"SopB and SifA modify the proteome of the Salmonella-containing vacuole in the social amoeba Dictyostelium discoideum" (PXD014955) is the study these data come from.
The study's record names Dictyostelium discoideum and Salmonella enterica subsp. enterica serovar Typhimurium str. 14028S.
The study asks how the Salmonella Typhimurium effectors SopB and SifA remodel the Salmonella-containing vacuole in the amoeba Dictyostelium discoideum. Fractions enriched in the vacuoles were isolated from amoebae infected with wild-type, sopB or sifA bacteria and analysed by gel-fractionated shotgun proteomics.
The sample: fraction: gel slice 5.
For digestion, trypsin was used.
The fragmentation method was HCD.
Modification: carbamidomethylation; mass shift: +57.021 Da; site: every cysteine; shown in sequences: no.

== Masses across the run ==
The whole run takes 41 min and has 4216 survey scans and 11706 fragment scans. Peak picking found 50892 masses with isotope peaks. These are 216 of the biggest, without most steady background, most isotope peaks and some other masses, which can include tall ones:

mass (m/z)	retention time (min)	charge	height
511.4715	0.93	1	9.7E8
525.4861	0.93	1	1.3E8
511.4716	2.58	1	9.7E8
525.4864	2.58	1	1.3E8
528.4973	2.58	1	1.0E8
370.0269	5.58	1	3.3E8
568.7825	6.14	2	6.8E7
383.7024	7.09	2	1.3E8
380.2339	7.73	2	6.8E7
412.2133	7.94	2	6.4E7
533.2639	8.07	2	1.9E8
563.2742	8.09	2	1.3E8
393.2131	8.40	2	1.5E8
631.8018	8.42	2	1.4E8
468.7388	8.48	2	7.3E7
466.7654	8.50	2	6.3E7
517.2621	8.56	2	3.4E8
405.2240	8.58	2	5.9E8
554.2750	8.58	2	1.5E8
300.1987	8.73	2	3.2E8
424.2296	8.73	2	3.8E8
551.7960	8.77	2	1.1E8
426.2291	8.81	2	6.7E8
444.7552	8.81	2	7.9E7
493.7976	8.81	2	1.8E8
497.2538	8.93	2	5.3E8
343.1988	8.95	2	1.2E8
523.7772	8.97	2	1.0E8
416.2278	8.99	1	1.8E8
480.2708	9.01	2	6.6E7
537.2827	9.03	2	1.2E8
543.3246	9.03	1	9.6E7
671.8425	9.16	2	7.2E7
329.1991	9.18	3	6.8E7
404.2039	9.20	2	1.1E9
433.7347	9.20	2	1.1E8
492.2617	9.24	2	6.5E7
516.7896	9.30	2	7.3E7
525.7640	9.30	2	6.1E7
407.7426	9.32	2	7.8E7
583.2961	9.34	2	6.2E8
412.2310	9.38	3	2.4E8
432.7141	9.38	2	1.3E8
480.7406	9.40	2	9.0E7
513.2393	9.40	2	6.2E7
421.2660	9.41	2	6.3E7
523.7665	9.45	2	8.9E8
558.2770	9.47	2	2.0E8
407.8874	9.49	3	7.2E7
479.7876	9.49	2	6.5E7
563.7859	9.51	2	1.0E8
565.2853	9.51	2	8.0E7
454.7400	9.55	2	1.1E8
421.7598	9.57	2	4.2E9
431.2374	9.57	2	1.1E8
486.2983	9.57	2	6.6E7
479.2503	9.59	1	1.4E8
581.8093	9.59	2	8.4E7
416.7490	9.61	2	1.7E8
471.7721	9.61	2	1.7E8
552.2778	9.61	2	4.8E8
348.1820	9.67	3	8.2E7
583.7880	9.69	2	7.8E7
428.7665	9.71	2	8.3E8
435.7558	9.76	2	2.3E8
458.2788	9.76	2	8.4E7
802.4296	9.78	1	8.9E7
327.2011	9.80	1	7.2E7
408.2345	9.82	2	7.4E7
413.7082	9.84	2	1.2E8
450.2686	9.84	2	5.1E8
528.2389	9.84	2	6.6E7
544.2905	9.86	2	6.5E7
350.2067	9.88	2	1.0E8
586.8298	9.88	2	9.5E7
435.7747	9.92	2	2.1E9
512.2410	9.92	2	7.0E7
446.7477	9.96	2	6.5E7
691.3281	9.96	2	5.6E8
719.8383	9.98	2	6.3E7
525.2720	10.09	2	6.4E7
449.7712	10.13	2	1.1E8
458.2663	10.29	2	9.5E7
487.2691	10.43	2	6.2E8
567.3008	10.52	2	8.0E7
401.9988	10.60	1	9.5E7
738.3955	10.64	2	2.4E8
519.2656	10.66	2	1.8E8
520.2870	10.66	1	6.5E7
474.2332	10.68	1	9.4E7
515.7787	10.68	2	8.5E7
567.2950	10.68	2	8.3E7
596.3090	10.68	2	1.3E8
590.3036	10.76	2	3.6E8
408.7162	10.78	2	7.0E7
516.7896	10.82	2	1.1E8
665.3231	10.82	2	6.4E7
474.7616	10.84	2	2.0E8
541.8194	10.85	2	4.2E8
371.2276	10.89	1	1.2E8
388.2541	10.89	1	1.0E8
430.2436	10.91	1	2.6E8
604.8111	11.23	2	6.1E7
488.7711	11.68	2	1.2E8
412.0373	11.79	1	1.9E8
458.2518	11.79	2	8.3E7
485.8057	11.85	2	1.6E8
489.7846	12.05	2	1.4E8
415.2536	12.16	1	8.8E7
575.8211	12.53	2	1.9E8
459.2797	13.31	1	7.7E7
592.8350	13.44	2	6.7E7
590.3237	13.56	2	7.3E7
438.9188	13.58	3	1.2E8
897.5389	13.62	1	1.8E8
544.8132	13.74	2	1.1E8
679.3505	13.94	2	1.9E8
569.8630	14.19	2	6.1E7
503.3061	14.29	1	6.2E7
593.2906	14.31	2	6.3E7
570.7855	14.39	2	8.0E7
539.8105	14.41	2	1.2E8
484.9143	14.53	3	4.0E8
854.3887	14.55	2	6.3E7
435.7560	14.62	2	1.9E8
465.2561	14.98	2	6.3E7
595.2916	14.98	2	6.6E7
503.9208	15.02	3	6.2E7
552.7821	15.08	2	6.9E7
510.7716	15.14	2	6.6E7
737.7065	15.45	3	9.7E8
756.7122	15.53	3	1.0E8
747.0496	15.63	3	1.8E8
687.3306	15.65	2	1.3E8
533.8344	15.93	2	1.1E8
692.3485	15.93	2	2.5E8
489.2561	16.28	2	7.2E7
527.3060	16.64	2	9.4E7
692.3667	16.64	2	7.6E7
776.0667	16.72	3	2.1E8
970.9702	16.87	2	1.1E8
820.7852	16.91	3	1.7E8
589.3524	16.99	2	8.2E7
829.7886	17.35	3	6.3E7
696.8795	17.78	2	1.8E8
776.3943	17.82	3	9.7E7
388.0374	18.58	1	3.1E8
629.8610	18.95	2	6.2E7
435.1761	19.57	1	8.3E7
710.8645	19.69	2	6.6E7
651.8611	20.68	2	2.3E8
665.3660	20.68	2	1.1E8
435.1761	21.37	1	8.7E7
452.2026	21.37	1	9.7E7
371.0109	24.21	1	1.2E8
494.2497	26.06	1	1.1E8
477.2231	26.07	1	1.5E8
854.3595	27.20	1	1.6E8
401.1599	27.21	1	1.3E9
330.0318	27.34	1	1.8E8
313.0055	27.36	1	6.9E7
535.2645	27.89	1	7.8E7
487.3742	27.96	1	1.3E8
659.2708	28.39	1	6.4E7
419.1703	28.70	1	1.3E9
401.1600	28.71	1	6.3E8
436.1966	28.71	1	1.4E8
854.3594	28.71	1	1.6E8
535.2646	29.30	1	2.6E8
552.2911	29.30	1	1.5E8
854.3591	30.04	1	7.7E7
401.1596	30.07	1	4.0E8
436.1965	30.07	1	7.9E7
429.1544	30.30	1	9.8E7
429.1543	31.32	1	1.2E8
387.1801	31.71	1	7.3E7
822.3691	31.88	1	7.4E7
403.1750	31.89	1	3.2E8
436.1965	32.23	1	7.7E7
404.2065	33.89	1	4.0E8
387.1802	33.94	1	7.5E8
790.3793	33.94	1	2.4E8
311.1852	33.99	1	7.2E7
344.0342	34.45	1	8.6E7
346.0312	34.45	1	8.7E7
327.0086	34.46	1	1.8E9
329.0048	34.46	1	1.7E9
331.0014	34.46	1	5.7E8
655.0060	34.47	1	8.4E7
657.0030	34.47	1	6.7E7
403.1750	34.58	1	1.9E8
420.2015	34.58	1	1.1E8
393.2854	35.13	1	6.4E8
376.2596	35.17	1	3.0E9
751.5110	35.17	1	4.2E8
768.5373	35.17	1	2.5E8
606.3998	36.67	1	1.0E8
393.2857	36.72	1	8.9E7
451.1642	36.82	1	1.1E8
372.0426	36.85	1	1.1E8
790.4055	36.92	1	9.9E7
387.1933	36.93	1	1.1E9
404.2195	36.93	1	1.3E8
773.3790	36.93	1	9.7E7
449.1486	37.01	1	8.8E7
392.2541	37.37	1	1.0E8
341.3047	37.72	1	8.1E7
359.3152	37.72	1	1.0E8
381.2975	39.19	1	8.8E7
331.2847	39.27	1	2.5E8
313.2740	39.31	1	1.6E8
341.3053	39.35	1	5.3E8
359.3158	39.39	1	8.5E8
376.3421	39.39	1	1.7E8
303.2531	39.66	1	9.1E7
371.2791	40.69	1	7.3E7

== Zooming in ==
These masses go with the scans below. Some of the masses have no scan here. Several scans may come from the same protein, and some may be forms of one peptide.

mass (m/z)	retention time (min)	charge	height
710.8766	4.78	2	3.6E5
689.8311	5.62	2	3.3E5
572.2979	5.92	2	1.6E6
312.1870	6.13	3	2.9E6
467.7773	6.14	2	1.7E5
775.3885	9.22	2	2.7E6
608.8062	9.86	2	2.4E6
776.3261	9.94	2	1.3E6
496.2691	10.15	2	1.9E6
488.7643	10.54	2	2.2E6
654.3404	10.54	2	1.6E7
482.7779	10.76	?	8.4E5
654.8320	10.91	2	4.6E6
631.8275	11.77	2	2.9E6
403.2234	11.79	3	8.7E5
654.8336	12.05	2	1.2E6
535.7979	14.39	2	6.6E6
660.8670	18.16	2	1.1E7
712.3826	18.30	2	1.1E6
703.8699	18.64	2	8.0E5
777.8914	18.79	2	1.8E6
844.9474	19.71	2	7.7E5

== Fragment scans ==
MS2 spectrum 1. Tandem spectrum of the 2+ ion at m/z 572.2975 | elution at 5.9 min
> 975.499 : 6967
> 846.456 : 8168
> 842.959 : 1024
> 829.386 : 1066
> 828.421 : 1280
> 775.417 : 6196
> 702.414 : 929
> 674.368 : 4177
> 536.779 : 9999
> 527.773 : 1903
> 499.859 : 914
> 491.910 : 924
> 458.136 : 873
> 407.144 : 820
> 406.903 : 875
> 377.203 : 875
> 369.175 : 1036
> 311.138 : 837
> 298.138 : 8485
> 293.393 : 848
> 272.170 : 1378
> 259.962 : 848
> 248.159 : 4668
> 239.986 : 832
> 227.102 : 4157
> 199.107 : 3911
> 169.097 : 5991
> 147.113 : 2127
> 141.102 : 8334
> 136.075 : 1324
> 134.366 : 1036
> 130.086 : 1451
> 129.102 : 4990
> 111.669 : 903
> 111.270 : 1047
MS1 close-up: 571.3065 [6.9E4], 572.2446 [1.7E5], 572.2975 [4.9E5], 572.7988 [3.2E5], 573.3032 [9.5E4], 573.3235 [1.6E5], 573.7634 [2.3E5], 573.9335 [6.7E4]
Proposed sequence: APEATTPVETK
Est. probability: 99%
Source protein: Large ribosomal subunit protein uL5 (rpl11, P16168)
Marked peaks:
536.779 y10(2+)
298.138 b3
141.102 a2
846.456 y8
975.499 y9
775.417 y7
169.097 b2
129.102 y1-18
248.159 y2
674.368 y6
227.102 PE internal
199.107 TP internal
147.113 y1
527.773 y10-18(2+)
130.086 y1-17
369.175 b4
377.203 y3

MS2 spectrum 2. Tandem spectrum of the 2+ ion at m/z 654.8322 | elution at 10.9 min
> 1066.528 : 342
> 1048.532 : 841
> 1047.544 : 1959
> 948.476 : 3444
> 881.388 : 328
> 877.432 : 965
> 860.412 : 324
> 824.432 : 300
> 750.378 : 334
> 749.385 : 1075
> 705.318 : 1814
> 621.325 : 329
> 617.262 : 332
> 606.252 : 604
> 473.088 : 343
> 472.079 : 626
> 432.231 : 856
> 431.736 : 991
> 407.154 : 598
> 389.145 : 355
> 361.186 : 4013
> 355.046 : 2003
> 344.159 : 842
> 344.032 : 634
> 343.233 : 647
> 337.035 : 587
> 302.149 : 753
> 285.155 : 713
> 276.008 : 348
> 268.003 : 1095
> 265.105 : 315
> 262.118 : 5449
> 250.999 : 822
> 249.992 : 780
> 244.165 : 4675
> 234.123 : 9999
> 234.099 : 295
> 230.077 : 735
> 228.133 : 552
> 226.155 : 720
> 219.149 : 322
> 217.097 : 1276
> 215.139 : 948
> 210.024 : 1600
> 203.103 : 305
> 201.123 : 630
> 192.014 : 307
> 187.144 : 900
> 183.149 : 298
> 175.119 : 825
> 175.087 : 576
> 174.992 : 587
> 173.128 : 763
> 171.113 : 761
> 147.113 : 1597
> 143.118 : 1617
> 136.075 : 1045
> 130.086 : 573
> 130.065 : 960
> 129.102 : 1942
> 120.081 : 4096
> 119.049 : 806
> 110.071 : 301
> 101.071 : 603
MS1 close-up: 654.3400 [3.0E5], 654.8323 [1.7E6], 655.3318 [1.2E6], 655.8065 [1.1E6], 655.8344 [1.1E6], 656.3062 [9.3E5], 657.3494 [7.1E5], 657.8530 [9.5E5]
Proposed sequence: NFVAQQYN(deam)VPK
Est. probability: 85%
Other contenders: NFVAQQ(deam)YNVPK, 15%
Source protein: Serine protease K12H4.7 (DDB_G0293014, Q54CF7)
Marked peaks (first sequence):
234.123 a2
262.118 b2
244.165 y2
120.081 imm(F)
361.186 b3
948.476 y8
1047.544 y9
129.102 y1-18
143.118 VA-28 internal
147.113 y1
749.385 y6
136.075 imm(Y)
877.432 y7
344.159 b3-17
171.113 VA internal
226.155 y2-18
343.233 y3
101.071 imm(Q)
407.154 QYN(deam) internal
130.086 y1-17
621.325 y5
860.412 y7-17

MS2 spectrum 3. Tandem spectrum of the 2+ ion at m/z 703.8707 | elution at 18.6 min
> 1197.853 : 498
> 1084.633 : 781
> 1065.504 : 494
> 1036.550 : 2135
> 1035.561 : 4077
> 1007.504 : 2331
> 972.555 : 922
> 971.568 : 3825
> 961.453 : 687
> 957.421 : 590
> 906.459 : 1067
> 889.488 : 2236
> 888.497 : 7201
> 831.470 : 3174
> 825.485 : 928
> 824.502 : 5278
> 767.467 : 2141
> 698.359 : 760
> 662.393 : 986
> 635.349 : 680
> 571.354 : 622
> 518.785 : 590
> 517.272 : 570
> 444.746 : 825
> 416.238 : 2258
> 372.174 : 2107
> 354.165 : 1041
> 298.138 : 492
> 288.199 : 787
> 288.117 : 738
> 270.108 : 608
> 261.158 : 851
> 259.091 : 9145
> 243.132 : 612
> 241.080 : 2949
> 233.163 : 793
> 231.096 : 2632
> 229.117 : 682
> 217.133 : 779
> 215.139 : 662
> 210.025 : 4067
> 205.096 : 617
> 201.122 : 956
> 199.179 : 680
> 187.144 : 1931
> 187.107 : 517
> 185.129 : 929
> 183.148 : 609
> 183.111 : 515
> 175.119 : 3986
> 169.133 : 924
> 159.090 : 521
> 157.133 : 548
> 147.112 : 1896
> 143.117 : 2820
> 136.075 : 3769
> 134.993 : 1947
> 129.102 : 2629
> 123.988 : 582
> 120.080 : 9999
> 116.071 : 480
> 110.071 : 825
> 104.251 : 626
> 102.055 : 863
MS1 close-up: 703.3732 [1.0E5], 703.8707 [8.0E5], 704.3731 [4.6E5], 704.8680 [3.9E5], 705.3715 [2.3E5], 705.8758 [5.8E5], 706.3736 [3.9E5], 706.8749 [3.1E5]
Proposed sequence: EEIFGPVM(ox)SILR
Est. probability: 90%
Source protein: Aldehyde dehydrogenase (DDB_G0288521, Q54IU0)
Marked peaks:
120.080 imm(F)
259.091 b2
888.497 y8
1035.561 y9
175.119 y1
831.470 y7
241.080 b2-18
231.096 a2
416.238 y7(2+)
767.467 y7-64
372.174 b3
354.165 b3-18
201.122 SI internal
102.055 a1
261.158 IF internal
444.746 y8(2+)
233.163 IF-28 internal
288.199 y2
635.349 y5
215.139 EI-28 internal
571.354 y5-64
205.096 FG internal
243.132 EI internal
183.111 SI-18 internal
Apparently also in the isolation window: ADTLTDEINFLR/2 at m/z 704.36, with b3 288.117, y5 662.393, y7 906.459, y8 1007.504

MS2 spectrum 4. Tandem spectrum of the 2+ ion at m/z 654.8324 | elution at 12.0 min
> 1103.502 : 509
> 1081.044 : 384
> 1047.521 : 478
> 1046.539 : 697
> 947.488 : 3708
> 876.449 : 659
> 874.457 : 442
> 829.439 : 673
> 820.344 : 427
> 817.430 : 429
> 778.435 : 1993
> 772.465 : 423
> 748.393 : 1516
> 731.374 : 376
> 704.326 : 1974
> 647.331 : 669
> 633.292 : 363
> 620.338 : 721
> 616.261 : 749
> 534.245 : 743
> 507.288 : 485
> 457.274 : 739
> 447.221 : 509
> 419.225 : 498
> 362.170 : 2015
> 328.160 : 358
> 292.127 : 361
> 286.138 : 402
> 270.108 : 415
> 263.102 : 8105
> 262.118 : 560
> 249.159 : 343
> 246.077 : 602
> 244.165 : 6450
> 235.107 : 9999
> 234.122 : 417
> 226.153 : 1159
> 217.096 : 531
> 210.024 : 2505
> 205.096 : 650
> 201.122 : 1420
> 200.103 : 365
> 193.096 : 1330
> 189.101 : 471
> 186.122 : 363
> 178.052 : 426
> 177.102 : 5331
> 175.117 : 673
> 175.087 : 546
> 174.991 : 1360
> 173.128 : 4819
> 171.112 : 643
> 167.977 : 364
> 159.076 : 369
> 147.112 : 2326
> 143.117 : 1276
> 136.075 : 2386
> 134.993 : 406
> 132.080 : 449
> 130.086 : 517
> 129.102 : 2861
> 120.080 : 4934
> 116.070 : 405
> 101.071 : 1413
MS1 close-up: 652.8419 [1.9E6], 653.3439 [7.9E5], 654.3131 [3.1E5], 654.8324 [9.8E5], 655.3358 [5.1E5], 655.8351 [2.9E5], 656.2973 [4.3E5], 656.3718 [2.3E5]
Proposed sequence: N(deam)FVAQQYNVPK
Est. probability: 95%
Source protein: Serine protease K12H4.7 (DDB_G0293014, Q54CF7)
Marked peaks:
235.107 a2
263.102 b2
244.165 y2
120.080 imm(F)
947.488 y8
129.102 y1-18
136.075 imm(Y)
147.112 y1
362.170 b3
748.393 y6
101.071 imm(Q)
143.117 VA-28 internal
226.153 y2-18
457.274 y4
620.338 y5
876.449 y7
171.112 VA internal
246.077 b2-17
130.086 y1-17
731.374 y6-17
200.103 AQ internal
292.127 QY internal
328.160 AQQ internal

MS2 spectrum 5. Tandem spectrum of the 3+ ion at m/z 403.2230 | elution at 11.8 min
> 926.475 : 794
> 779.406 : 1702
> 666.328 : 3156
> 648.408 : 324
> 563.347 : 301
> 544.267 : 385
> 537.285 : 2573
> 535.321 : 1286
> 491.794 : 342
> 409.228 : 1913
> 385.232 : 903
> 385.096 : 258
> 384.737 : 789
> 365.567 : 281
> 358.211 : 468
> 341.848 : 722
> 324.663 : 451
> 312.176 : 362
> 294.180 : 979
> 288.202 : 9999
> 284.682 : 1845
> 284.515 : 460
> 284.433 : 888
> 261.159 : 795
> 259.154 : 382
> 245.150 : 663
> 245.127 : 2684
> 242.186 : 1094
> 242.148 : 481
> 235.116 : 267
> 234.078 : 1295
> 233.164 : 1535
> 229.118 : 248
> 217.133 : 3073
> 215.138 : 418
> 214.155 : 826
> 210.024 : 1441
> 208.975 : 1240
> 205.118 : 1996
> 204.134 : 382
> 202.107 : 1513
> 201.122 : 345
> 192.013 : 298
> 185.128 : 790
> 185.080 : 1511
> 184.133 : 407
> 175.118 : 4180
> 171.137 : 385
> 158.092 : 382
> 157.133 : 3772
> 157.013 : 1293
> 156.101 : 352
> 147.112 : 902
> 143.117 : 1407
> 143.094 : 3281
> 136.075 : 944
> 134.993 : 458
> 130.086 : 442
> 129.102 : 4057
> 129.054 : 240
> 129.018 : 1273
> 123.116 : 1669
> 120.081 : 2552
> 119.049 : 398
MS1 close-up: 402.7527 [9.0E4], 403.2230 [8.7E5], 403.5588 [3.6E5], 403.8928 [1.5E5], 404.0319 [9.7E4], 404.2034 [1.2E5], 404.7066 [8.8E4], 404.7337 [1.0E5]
Proposed sequence: AIPFIEGAPHR
Est. probability: 90%
Source protein: Probable cytochrome P450 524A1 (cyp524A1, Q55EK2)
Marked peaks:
175.118 y1
157.133 a2
666.328 y6
537.285 y5
120.081 imm(F)
205.118 y3(2+)
409.228 y3
779.406 y7
926.475 y8
185.128 b2
341.848 y9(3+)
358.211 IPF internal
324.663 y6-18(2+)
158.092 y1-17
312.176 y2

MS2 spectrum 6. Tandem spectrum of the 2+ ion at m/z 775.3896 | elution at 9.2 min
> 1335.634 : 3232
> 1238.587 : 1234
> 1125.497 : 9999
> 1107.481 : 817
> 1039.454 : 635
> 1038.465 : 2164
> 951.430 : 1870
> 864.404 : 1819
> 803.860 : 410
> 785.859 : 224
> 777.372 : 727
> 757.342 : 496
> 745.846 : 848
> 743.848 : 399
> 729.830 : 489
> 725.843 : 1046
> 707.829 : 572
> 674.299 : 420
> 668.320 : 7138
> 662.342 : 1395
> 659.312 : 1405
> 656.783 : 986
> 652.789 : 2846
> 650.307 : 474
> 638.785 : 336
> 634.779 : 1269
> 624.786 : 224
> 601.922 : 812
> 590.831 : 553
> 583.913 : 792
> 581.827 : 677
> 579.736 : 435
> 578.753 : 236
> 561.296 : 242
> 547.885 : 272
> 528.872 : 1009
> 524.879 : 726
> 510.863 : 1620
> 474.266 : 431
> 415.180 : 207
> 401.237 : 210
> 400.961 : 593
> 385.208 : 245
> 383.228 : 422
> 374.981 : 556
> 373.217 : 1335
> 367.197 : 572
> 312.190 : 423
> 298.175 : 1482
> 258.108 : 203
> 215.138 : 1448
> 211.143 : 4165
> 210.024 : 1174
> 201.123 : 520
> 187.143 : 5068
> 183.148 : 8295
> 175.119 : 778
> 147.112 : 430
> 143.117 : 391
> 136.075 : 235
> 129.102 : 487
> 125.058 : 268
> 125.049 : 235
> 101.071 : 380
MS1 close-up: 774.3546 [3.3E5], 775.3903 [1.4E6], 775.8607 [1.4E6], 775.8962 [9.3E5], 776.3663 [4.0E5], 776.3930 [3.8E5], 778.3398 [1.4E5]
Proposed sequence: TIPISSSSDTSTPTR
Est. probability: 99%
Source protein: Aldehyde dehydrogenase (DDB_G0288521, Q54IU0)
Marked peaks:
1125.497 y11
183.148 IP-28 internal
668.320 y13(2+)
187.143 a2
211.143 IP internal
1335.634 y13
1038.465 y10
951.430 y9
864.404 y8
298.175 PIS internal
215.138 b2
659.312 y13-18(2+)
662.342 y6
373.217 y3
1238.587 y12
1107.481 y11-18
175.119 y1
777.372 y7
201.123 IS internal
474.266 y4
312.190 b3
385.208 PISS internal
561.296 y5

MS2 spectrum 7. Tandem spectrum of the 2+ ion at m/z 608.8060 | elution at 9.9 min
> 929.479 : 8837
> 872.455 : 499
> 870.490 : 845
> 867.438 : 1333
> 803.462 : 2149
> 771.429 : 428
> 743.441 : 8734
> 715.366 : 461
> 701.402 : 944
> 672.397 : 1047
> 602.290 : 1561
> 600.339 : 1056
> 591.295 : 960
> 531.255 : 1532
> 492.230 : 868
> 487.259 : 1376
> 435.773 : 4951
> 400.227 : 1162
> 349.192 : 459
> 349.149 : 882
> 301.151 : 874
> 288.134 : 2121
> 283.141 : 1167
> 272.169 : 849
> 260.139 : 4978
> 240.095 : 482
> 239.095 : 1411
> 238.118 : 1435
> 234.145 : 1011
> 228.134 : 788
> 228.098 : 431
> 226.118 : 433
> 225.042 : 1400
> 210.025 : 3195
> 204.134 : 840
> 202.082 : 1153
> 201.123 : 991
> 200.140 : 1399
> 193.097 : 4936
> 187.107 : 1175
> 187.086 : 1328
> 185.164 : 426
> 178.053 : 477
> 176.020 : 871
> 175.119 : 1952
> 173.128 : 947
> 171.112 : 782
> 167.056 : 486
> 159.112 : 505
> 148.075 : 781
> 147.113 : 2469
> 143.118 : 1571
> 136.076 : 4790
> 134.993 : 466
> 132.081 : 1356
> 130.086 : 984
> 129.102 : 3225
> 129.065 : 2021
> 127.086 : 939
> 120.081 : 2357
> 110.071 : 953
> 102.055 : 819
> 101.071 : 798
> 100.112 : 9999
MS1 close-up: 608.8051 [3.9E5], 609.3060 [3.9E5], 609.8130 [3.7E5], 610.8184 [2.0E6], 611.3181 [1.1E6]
Proposed sequence: TWGGNTLSGPAR
Est. probability: 99%
Source protein: Large ribosomal subunit protein eL8 (rpl7a, Q54ZD1)
Marked peaks:
929.479 y10
260.139 a2
288.134 b2
175.119 y1
487.259 y5
400.227 y4
600.339 y6
701.402 y7
872.455 y9
226.118 GPA internal

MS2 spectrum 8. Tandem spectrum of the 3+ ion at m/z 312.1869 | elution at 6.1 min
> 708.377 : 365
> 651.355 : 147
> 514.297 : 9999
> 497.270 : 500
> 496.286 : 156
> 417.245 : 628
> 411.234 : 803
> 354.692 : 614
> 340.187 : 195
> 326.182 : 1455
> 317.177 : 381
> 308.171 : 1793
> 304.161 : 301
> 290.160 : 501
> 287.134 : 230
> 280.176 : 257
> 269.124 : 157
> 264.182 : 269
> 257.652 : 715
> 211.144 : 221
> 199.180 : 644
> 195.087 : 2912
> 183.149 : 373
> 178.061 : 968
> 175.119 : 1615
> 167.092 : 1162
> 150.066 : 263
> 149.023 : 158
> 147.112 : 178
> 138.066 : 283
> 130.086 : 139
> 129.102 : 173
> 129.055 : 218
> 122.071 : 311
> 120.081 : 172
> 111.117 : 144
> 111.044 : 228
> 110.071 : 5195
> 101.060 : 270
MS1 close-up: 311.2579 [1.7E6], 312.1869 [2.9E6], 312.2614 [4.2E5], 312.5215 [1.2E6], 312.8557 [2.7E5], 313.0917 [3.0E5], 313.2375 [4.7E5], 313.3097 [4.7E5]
Proposed sequence: ILGHPIER
Est. probability: 90%
Source protein: Citrate synthase, mitochondrial (cs, Q553V1)
Marked peaks:
514.297 y4
110.071 imm(H)
195.087 GH internal
308.171 LGH internal
175.119 y1
326.182 y5(2+)
167.092 GH-28 internal
411.234 y7(2+)
257.652 y4(2+)
199.180 a2
417.245 y3
354.692 y6(2+)
497.270 y4-17
317.177 y5-18(2+)
183.149 PI-28 internal
708.377 y6
304.161 y2
287.134 y2-17
211.144 PI internal
340.187 PIE internal
496.286 y4-18
651.355 y5

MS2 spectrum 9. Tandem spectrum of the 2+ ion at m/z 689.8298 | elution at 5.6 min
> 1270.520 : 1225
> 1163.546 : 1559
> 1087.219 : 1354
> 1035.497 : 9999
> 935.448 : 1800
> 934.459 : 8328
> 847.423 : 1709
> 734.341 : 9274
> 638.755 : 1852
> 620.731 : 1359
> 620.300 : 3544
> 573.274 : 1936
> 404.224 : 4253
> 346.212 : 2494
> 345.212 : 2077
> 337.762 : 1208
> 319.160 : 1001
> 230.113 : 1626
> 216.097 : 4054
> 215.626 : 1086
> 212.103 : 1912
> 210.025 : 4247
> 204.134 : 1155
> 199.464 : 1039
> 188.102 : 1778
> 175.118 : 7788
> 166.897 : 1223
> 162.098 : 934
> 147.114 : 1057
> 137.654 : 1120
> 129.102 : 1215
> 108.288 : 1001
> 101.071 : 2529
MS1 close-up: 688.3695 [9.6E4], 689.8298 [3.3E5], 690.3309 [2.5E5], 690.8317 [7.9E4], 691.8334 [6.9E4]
Proposed sequence: NTQTSLNTDTQR
Est. probability: 99%
Source protein: Adenylate kinase (DDB_G0287839, Q54JR3)
Marked peaks:
1035.497 y9
734.341 y6
934.459 y8
175.118 y1
404.224 y3
216.097 b2
620.300 y5
101.071 imm(Q)
573.274 y10-18(2+)
212.103 TQ-18 internal
188.102 a2
847.423 y7
230.113 TQ internal

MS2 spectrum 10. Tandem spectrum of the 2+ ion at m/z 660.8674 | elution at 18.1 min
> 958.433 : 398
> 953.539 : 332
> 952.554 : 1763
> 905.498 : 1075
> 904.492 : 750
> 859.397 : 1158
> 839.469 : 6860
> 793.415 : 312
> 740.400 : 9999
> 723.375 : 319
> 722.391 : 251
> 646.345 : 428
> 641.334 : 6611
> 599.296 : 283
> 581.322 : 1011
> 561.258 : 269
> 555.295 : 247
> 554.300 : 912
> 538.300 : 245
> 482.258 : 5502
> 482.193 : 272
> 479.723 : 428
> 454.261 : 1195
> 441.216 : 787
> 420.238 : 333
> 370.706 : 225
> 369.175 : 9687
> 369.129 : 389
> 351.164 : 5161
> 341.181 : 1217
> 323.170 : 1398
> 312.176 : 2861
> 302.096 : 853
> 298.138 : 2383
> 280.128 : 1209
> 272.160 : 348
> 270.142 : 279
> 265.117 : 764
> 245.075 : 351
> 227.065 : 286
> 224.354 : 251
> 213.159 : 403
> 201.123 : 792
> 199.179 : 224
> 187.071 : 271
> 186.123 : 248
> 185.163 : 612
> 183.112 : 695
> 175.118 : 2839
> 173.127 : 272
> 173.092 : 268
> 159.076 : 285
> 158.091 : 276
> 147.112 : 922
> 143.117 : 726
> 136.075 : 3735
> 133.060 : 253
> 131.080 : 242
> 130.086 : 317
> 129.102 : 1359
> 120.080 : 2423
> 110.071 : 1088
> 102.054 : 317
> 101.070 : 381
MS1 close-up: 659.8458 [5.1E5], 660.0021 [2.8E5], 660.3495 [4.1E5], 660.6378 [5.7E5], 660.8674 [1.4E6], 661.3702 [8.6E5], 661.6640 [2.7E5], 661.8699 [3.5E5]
Proposed sequence: (pyro)-QVSALVVSLEHR
Est. probability: 99%
Source protein: Serine protease K12H4.7 (DDB_G0293014, Q54CF7)
Marked peaks:
740.400 y6
369.175 b4
839.469 y7
641.334 y5
482.258 b5
351.164 b4-18
312.176 y2
175.118 y1
298.138 b3
952.554 y8
341.181 a4
280.128 b3-18
454.261 a5
110.071 imm(H)
581.322 b6
554.300 y4
201.123 SL internal
441.216 y3
183.112 a2
185.163 LV-28 internal
213.159 LV internal
101.070 imm(Q)
272.160 SAL internal
420.238 y7(2+)
723.375 y6-17
102.054 imm(E)
159.076 SA internal
270.142 a3
158.091 y1-17
173.127 SL-28 internal
722.391 y6-18
131.080 SA-28 internal
370.706 y6(2+)

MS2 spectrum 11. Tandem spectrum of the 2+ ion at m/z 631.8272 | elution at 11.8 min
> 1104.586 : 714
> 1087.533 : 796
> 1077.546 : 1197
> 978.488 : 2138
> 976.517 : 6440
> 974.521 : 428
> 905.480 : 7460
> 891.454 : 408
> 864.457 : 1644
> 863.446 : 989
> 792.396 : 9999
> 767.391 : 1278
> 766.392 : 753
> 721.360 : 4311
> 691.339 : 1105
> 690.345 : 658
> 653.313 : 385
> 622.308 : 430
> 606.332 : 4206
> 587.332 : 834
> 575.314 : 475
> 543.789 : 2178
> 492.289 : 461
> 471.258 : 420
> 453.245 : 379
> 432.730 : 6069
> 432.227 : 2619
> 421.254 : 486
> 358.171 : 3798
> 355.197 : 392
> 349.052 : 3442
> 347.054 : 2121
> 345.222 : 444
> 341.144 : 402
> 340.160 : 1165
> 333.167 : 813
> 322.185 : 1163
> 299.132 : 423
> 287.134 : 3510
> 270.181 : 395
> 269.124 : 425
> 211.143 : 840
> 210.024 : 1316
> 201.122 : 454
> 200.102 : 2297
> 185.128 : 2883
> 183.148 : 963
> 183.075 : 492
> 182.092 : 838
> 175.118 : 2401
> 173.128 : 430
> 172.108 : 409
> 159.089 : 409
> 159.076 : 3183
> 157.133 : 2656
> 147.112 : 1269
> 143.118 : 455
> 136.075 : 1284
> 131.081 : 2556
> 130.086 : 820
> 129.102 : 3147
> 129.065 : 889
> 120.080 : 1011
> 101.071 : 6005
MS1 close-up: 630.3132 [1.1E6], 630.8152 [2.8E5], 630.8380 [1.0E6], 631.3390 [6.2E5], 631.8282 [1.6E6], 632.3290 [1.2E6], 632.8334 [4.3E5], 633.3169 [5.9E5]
Proposed sequence: SAQALADNAVFR
Est. probability: 99%
Source protein: Serine protease K12H4.7 (DDB_G0293014, Q54CF7)
Marked peaks:
792.396 y7
905.480 y8
976.517 y9
101.071 imm(Q)
721.360 y6
606.332 y5
358.171 b4
287.134 b3
159.076 b2
185.128 AL internal
157.133 AL-28 internal
131.081 a2
175.118 y1
200.102 AQ internal
543.789 y10-18(2+)
340.160 b4-18
322.185 y2
120.080 imm(F)
1104.586 y10
421.254 y3
492.289 y4
269.124 b3-18
471.258 b5
172.108 AQ-28 internal
341.144 b4-17
453.245 y8(2+)

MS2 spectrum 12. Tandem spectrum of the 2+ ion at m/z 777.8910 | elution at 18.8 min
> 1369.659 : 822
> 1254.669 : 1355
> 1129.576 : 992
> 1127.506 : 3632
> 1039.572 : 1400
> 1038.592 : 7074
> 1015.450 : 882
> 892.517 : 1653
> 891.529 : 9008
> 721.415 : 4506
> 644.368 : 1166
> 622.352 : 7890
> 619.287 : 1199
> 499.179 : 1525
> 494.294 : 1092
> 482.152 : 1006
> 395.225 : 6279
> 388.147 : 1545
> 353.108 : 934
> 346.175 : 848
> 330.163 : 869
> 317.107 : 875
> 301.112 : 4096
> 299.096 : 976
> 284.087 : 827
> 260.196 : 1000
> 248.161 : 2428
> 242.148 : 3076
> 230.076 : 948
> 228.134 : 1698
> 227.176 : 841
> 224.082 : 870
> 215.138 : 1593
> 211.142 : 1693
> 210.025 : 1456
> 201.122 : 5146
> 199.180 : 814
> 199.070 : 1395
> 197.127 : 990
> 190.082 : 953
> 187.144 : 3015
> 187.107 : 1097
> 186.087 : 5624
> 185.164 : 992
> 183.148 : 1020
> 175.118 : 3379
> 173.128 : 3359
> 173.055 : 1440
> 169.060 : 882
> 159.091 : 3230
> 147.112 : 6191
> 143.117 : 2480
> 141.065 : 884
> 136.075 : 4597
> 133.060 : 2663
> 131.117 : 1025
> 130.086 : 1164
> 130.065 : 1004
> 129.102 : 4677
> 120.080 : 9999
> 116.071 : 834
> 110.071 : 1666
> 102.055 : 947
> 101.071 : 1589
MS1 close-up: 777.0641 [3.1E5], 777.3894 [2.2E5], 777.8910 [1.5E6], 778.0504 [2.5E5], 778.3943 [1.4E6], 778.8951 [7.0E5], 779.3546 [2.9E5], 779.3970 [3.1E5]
Proposed sequence: ANDSEFGLVGAVFTK
Est. probability: 99%
Source protein: Aldehyde dehydrogenase (DDB_G0288521, Q54IU0)
Marked peaks:
120.080 imm(F)
891.529 y9
622.352 y6
1038.592 y10
395.225 y3
147.112 y1
186.087 b2
129.102 y1-18
721.415 y7
301.112 b3
248.161 y2
228.134 VGA internal
388.147 b4
499.179 b5-18
1254.669 y12
130.086 y1-17
494.294 y4
299.096 NDS-18 internal
230.076 ND internal
102.055 imm(E)
169.060 b2-17
317.107 NDS internal
284.087 b3-17

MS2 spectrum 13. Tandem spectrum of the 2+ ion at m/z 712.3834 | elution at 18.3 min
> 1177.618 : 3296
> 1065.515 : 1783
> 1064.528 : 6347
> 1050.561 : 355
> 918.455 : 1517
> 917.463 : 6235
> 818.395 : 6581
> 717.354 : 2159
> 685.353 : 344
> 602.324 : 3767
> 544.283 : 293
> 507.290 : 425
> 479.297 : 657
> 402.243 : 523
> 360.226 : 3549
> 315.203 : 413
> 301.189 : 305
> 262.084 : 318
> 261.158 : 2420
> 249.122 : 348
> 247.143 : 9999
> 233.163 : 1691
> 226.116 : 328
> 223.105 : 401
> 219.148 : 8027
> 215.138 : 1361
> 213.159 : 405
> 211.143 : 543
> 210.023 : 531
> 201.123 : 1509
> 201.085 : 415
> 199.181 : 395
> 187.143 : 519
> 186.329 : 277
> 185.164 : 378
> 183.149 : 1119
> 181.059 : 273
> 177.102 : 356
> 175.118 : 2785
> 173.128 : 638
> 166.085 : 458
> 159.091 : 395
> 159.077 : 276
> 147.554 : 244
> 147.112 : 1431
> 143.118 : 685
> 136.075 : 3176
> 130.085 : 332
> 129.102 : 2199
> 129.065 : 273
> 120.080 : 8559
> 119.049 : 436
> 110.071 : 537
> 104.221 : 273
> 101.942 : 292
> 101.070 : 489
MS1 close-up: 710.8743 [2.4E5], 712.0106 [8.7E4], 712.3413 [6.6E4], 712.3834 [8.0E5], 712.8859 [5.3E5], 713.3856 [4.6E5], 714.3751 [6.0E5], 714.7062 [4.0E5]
Proposed sequence: FVLFVTDAEINR
Est. probability: 99%
Source protein: Probable cytochrome P450 524A1 (cyp524A1, Q55EK2)
Marked peaks:
247.143 b2
120.080 imm(F)
219.148 a2
818.395 y7
1064.528 y9
917.463 y8
602.324 y5
360.226 b3
1177.618 y10
175.118 y1
261.158 LF internal
717.354 y6
233.163 LF-28 internal
201.123 VT internal
479.297 a4
173.128 VT-28 internal
402.243 y3
507.290 b4
201.085 AE internal
213.159 VL internal
185.164 VL-28 internal

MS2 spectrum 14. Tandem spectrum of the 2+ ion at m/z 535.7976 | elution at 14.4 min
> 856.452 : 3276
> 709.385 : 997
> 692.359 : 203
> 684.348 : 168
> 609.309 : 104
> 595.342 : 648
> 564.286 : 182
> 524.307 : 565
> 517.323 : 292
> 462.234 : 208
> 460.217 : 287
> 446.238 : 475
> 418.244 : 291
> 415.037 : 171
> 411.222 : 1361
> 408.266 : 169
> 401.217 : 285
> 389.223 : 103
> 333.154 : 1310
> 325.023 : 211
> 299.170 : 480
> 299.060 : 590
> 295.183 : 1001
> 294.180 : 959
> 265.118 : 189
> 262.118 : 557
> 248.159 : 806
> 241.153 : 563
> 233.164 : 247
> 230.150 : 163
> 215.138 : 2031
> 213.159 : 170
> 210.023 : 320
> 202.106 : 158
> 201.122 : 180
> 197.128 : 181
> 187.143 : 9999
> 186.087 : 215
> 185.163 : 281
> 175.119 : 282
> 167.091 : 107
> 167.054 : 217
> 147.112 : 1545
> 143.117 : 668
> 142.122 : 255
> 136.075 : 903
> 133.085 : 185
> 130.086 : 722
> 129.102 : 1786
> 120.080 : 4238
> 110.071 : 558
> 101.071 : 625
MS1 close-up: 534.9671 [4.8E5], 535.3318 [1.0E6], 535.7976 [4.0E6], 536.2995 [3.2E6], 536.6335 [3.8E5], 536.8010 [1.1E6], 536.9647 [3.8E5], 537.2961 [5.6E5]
Proposed sequence: TLFNALYTK
Est. probability: 99%
Source protein: Large ribosomal subunit protein eL8 (rpl7a, Q54ZD1)
Marked peaks:
187.143 a2
120.080 imm(F)
856.452 y7
215.138 b2
129.102 y1-18
147.112 y1
411.222 y3
333.154 FNA internal
709.385 y6
136.075 imm(Y)
248.159 y2
130.086 y1-17
595.342 y5
524.307 y4
262.118 FN internal
299.170 NAL internal
446.238 LFNA internal
186.087 NA internal
462.234 NALY internal
692.359 y6-17
265.118 YT internal
197.128 b2-18
230.150 y2-18

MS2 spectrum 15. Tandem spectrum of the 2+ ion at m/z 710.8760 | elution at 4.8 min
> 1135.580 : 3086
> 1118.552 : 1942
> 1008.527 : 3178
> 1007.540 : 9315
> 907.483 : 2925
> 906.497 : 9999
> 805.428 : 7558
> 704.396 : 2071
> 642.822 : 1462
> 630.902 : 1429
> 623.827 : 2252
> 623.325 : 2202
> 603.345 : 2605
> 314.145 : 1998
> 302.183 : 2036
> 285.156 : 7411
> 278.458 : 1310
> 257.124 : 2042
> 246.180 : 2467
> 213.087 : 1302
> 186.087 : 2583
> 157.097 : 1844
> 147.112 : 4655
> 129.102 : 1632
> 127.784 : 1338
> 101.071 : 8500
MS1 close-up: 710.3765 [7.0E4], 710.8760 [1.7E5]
Proposed sequence: VGQQTTTTTQQVK as its M+1 isotope
Est. probability: 99%
Source protein: Probable cytochrome P450 524A1 (cyp524A1, Q55EK2)
Marked peaks:
906.497 y8
1007.540 y9
101.071 imm(Q)
805.428 y7
285.156 b3
147.112 y1
1135.580 y10
603.345 y5
186.087 GQ internal
246.180 y2
623.827 y11-17(2+)
623.325 y11-18(2+)
704.396 y6
257.124 QQ internal
314.145 GQQ internal
1118.552 y10-17
157.097 b2
129.102 a2

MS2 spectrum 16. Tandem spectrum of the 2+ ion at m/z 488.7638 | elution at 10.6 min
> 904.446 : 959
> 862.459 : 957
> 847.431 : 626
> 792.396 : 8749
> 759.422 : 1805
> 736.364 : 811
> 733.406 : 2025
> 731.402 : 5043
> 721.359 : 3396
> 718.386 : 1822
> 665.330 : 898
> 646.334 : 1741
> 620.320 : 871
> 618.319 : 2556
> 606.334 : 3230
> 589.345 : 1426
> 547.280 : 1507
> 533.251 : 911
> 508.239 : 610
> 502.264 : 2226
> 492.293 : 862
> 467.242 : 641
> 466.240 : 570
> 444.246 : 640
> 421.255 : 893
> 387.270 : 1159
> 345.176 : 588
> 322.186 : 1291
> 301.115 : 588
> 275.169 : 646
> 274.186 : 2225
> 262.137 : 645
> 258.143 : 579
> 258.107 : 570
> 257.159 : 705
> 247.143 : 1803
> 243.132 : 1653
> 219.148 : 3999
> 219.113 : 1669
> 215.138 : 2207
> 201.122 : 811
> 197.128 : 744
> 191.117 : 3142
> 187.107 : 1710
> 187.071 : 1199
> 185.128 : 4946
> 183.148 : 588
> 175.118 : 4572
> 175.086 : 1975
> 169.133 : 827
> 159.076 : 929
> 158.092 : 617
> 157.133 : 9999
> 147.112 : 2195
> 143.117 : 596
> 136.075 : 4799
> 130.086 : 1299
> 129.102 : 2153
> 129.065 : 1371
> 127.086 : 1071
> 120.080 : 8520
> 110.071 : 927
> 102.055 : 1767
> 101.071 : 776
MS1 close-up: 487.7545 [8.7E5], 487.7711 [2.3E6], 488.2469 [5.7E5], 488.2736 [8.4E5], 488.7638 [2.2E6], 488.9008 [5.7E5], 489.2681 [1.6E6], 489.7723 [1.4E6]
Compared with scan 11, this peptide measures about 286.13 Da lighter. The peaks in common include scan 11's y1, y2, y3, y4, y5, y6 and y7. Moved by the same mass: that scan's b5 to 185.128 (b2 here).
Proposed sequence: ALADNAVFR
Est. probability: 99%
Source protein: Serine protease K12H4.7 (DDB_G0293014, Q54CF7)
Marked peaks:
157.133 a2
792.396 y7
120.080 imm(F)
185.128 b2
175.118 y1
721.359 y6
606.334 y5
322.186 y2
421.255 y3
492.293 y4
158.092 y1-17
301.115 ADN internal

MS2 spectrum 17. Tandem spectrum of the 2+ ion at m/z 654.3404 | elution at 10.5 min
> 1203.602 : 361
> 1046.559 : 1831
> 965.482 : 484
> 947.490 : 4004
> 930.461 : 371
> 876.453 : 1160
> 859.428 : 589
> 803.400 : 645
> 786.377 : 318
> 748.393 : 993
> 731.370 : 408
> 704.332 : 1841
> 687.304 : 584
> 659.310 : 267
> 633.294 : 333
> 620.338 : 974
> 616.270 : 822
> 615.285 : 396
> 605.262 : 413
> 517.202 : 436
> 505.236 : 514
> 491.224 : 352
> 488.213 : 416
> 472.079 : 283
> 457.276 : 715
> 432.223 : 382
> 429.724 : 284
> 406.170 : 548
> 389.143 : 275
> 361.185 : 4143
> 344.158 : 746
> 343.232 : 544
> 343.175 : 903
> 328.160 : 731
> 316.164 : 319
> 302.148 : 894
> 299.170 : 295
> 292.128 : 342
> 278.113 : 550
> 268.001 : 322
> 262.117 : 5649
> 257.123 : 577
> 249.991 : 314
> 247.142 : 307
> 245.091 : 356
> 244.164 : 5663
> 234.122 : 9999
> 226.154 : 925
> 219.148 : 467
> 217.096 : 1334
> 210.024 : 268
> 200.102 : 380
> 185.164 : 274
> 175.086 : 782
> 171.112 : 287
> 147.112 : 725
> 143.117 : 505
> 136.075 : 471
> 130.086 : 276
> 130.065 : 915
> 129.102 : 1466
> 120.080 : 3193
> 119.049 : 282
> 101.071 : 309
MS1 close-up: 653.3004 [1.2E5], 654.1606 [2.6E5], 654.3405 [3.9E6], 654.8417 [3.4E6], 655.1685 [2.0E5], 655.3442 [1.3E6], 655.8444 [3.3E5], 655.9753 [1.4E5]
Against scan 2, the neutral mass is about 0.98 Da lighter. The peaks in common include scan 2's b2, b3, y1, y2 and y3. Shifted by that mass: scan 2's y5 to 620.338, y6 to 748.393, y7 to 876.453, y8 to 947.490, y9 to 1046.559.
Proposed sequence: NFVAQQYNVPK
Est. probability: 99%
Source protein: Serine protease K12H4.7 (DDB_G0293014, Q54CF7)
Marked peaks:
234.122 a2
244.164 y2
262.117 b2
361.185 b3
947.490 y8
120.080 imm(F)
1046.559 y9
129.102 y1-18
876.453 y7
748.393 y6
620.338 y5
226.154 y2-18
343.175 b3-18
344.158 b3-17
328.160 AQQ internal
147.112 y1
457.276 y4
859.428 y7-17
257.123 QQ internal
278.113 YN internal
406.170 QYN internal
343.232 y3
505.236 QYNV internal
143.117 VA-28 internal
136.075 imm(Y)
219.148 FV-28 internal
731.370 y6-17
432.223 b4
200.102 AQ internal
930.461 y8-17
245.091 b2-17
491.224 AQQY internal
292.128 QY internal
101.071 imm(Q)
247.142 FV internal
299.170 VAQ internal
171.112 VA internal
130.086 y1-17

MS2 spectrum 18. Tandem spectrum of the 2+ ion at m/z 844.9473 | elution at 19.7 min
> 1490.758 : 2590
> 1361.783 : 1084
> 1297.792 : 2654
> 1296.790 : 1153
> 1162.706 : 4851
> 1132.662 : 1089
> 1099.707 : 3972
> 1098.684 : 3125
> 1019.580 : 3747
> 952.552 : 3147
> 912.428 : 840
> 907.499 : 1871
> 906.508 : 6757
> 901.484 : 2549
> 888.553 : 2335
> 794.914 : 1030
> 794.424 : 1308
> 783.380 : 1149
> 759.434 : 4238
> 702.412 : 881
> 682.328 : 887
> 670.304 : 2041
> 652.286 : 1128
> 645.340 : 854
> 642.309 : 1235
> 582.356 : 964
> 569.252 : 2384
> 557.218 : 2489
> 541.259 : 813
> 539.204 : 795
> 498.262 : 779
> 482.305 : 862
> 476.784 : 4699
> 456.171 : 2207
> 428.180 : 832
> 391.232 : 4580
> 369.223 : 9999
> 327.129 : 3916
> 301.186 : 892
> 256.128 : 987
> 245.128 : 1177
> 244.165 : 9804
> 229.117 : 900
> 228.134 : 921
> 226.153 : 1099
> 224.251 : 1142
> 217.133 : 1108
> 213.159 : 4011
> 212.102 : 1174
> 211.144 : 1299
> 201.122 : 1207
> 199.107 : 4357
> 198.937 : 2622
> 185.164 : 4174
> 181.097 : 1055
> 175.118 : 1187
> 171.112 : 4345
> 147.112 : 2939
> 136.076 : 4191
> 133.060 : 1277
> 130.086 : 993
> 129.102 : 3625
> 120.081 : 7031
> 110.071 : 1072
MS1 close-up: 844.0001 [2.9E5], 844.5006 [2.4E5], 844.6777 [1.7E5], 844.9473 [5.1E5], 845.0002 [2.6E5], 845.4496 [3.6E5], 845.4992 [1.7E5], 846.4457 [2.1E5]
Proposed sequence: TPGGDEIIFGPTIFPK
Est. probability: 99%
Source protein: Probable cytochrome P450 524A1 (cyp524A1, Q55EK2)
Marked peaks:
244.165 y2
120.081 imm(F)
906.508 y8
391.232 y3
199.107 b2
171.112 a2
759.434 y7
327.129 PGGD internal
1019.580 y9
129.102 y1-18
147.112 y1
557.218 b6
569.252 PGGDEI internal
456.171 PGGDE internal
670.304 b7
794.424 y15(2+)
642.309 a7
245.128 FP internal
212.102 PGG internal
783.380 b8
652.286 b7-18
217.133 FP-28 internal
226.153 y2-18
1132.662 y10
181.097 b2-18
130.086 y1-17
256.128 b3
228.134 a3
702.412 y6
428.180 b5
539.204 b6-18

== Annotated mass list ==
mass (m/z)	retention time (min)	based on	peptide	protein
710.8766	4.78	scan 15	VGQQTTTTTQQVK as its M+1 isotope	cyp524A1
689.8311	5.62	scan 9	NTQTSLNTDTQR	Adenylate kinase (Q54JR3)
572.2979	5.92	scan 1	APEATTPVETK	rpl11
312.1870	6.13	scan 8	ILGHPIER	cs
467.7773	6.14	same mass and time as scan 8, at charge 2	ILGHPIER	cs
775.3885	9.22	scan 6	TIPISSSSDTSTPTR	Aldehyde dehydrogenase (Q54IU0)
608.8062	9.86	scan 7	TWGGNTLSGPAR	rpl7a
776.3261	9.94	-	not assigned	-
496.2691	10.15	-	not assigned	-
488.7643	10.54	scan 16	ALADNAVFR	Serine protease K12H4.7 (Q54CF7)
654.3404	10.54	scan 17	NFVAQQYNVPK	Serine protease K12H4.7 (Q54CF7)
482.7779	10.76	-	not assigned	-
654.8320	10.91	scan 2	NFVAQQYN(deam)VPK (site uncertain)	Serine protease K12H4.7 (Q54CF7)
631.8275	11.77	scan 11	SAQALADNAVFR	Serine protease K12H4.7 (Q54CF7)
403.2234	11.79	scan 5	AIPFIEGAPHR	cyp524A1
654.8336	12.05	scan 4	N(deam)FVAQQYNVPK	Serine protease K12H4.7 (Q54CF7)
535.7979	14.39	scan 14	TLFNALYTK	rpl7a
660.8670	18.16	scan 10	(pyro)-QVSALVVSLEHR	Serine protease K12H4.7 (Q54CF7)
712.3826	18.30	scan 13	FVLFVTDAEINR	cyp524A1
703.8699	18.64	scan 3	EEIFGPVM(ox)SILR	Aldehyde dehydrogenase (Q54IU0)
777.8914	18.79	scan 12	ANDSEFGLVGAVFTK	Aldehyde dehydrogenase (Q54IU0)
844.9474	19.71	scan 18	TPGGDEIIFGPTIFPK	cyp524A1

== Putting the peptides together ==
- Scans 2, 4, 10, 11, 16 and 17: 4 peptides of Serine protease K12H4.7 (DDB_G0293014, Q54CF7). These scans cover residues 112-123 and 144-166 of its 486 residues.
- Scans 3, 6 and 12: 3 peptides of Aldehyde dehydrogenase (DDB_G0288521, Q54IU0). These scans cover residues 139-153, 404-415 and 426-440 of its 503 residues.
- Scans 5, 13, 15 and 18: 4 peptides of Probable cytochrome P450 524A1 (cyp524A1, Q55EK2). These scans cover residues 28-40, 131-142, 166-176 and 506-521 of its 532 residues.
- Scans 7 and 14: 2 peptides of Large ribosomal subunit protein eL8 (rpl7a, Q54ZD1). These scans cover residues 41-49 and 254-265 of its 285 residues.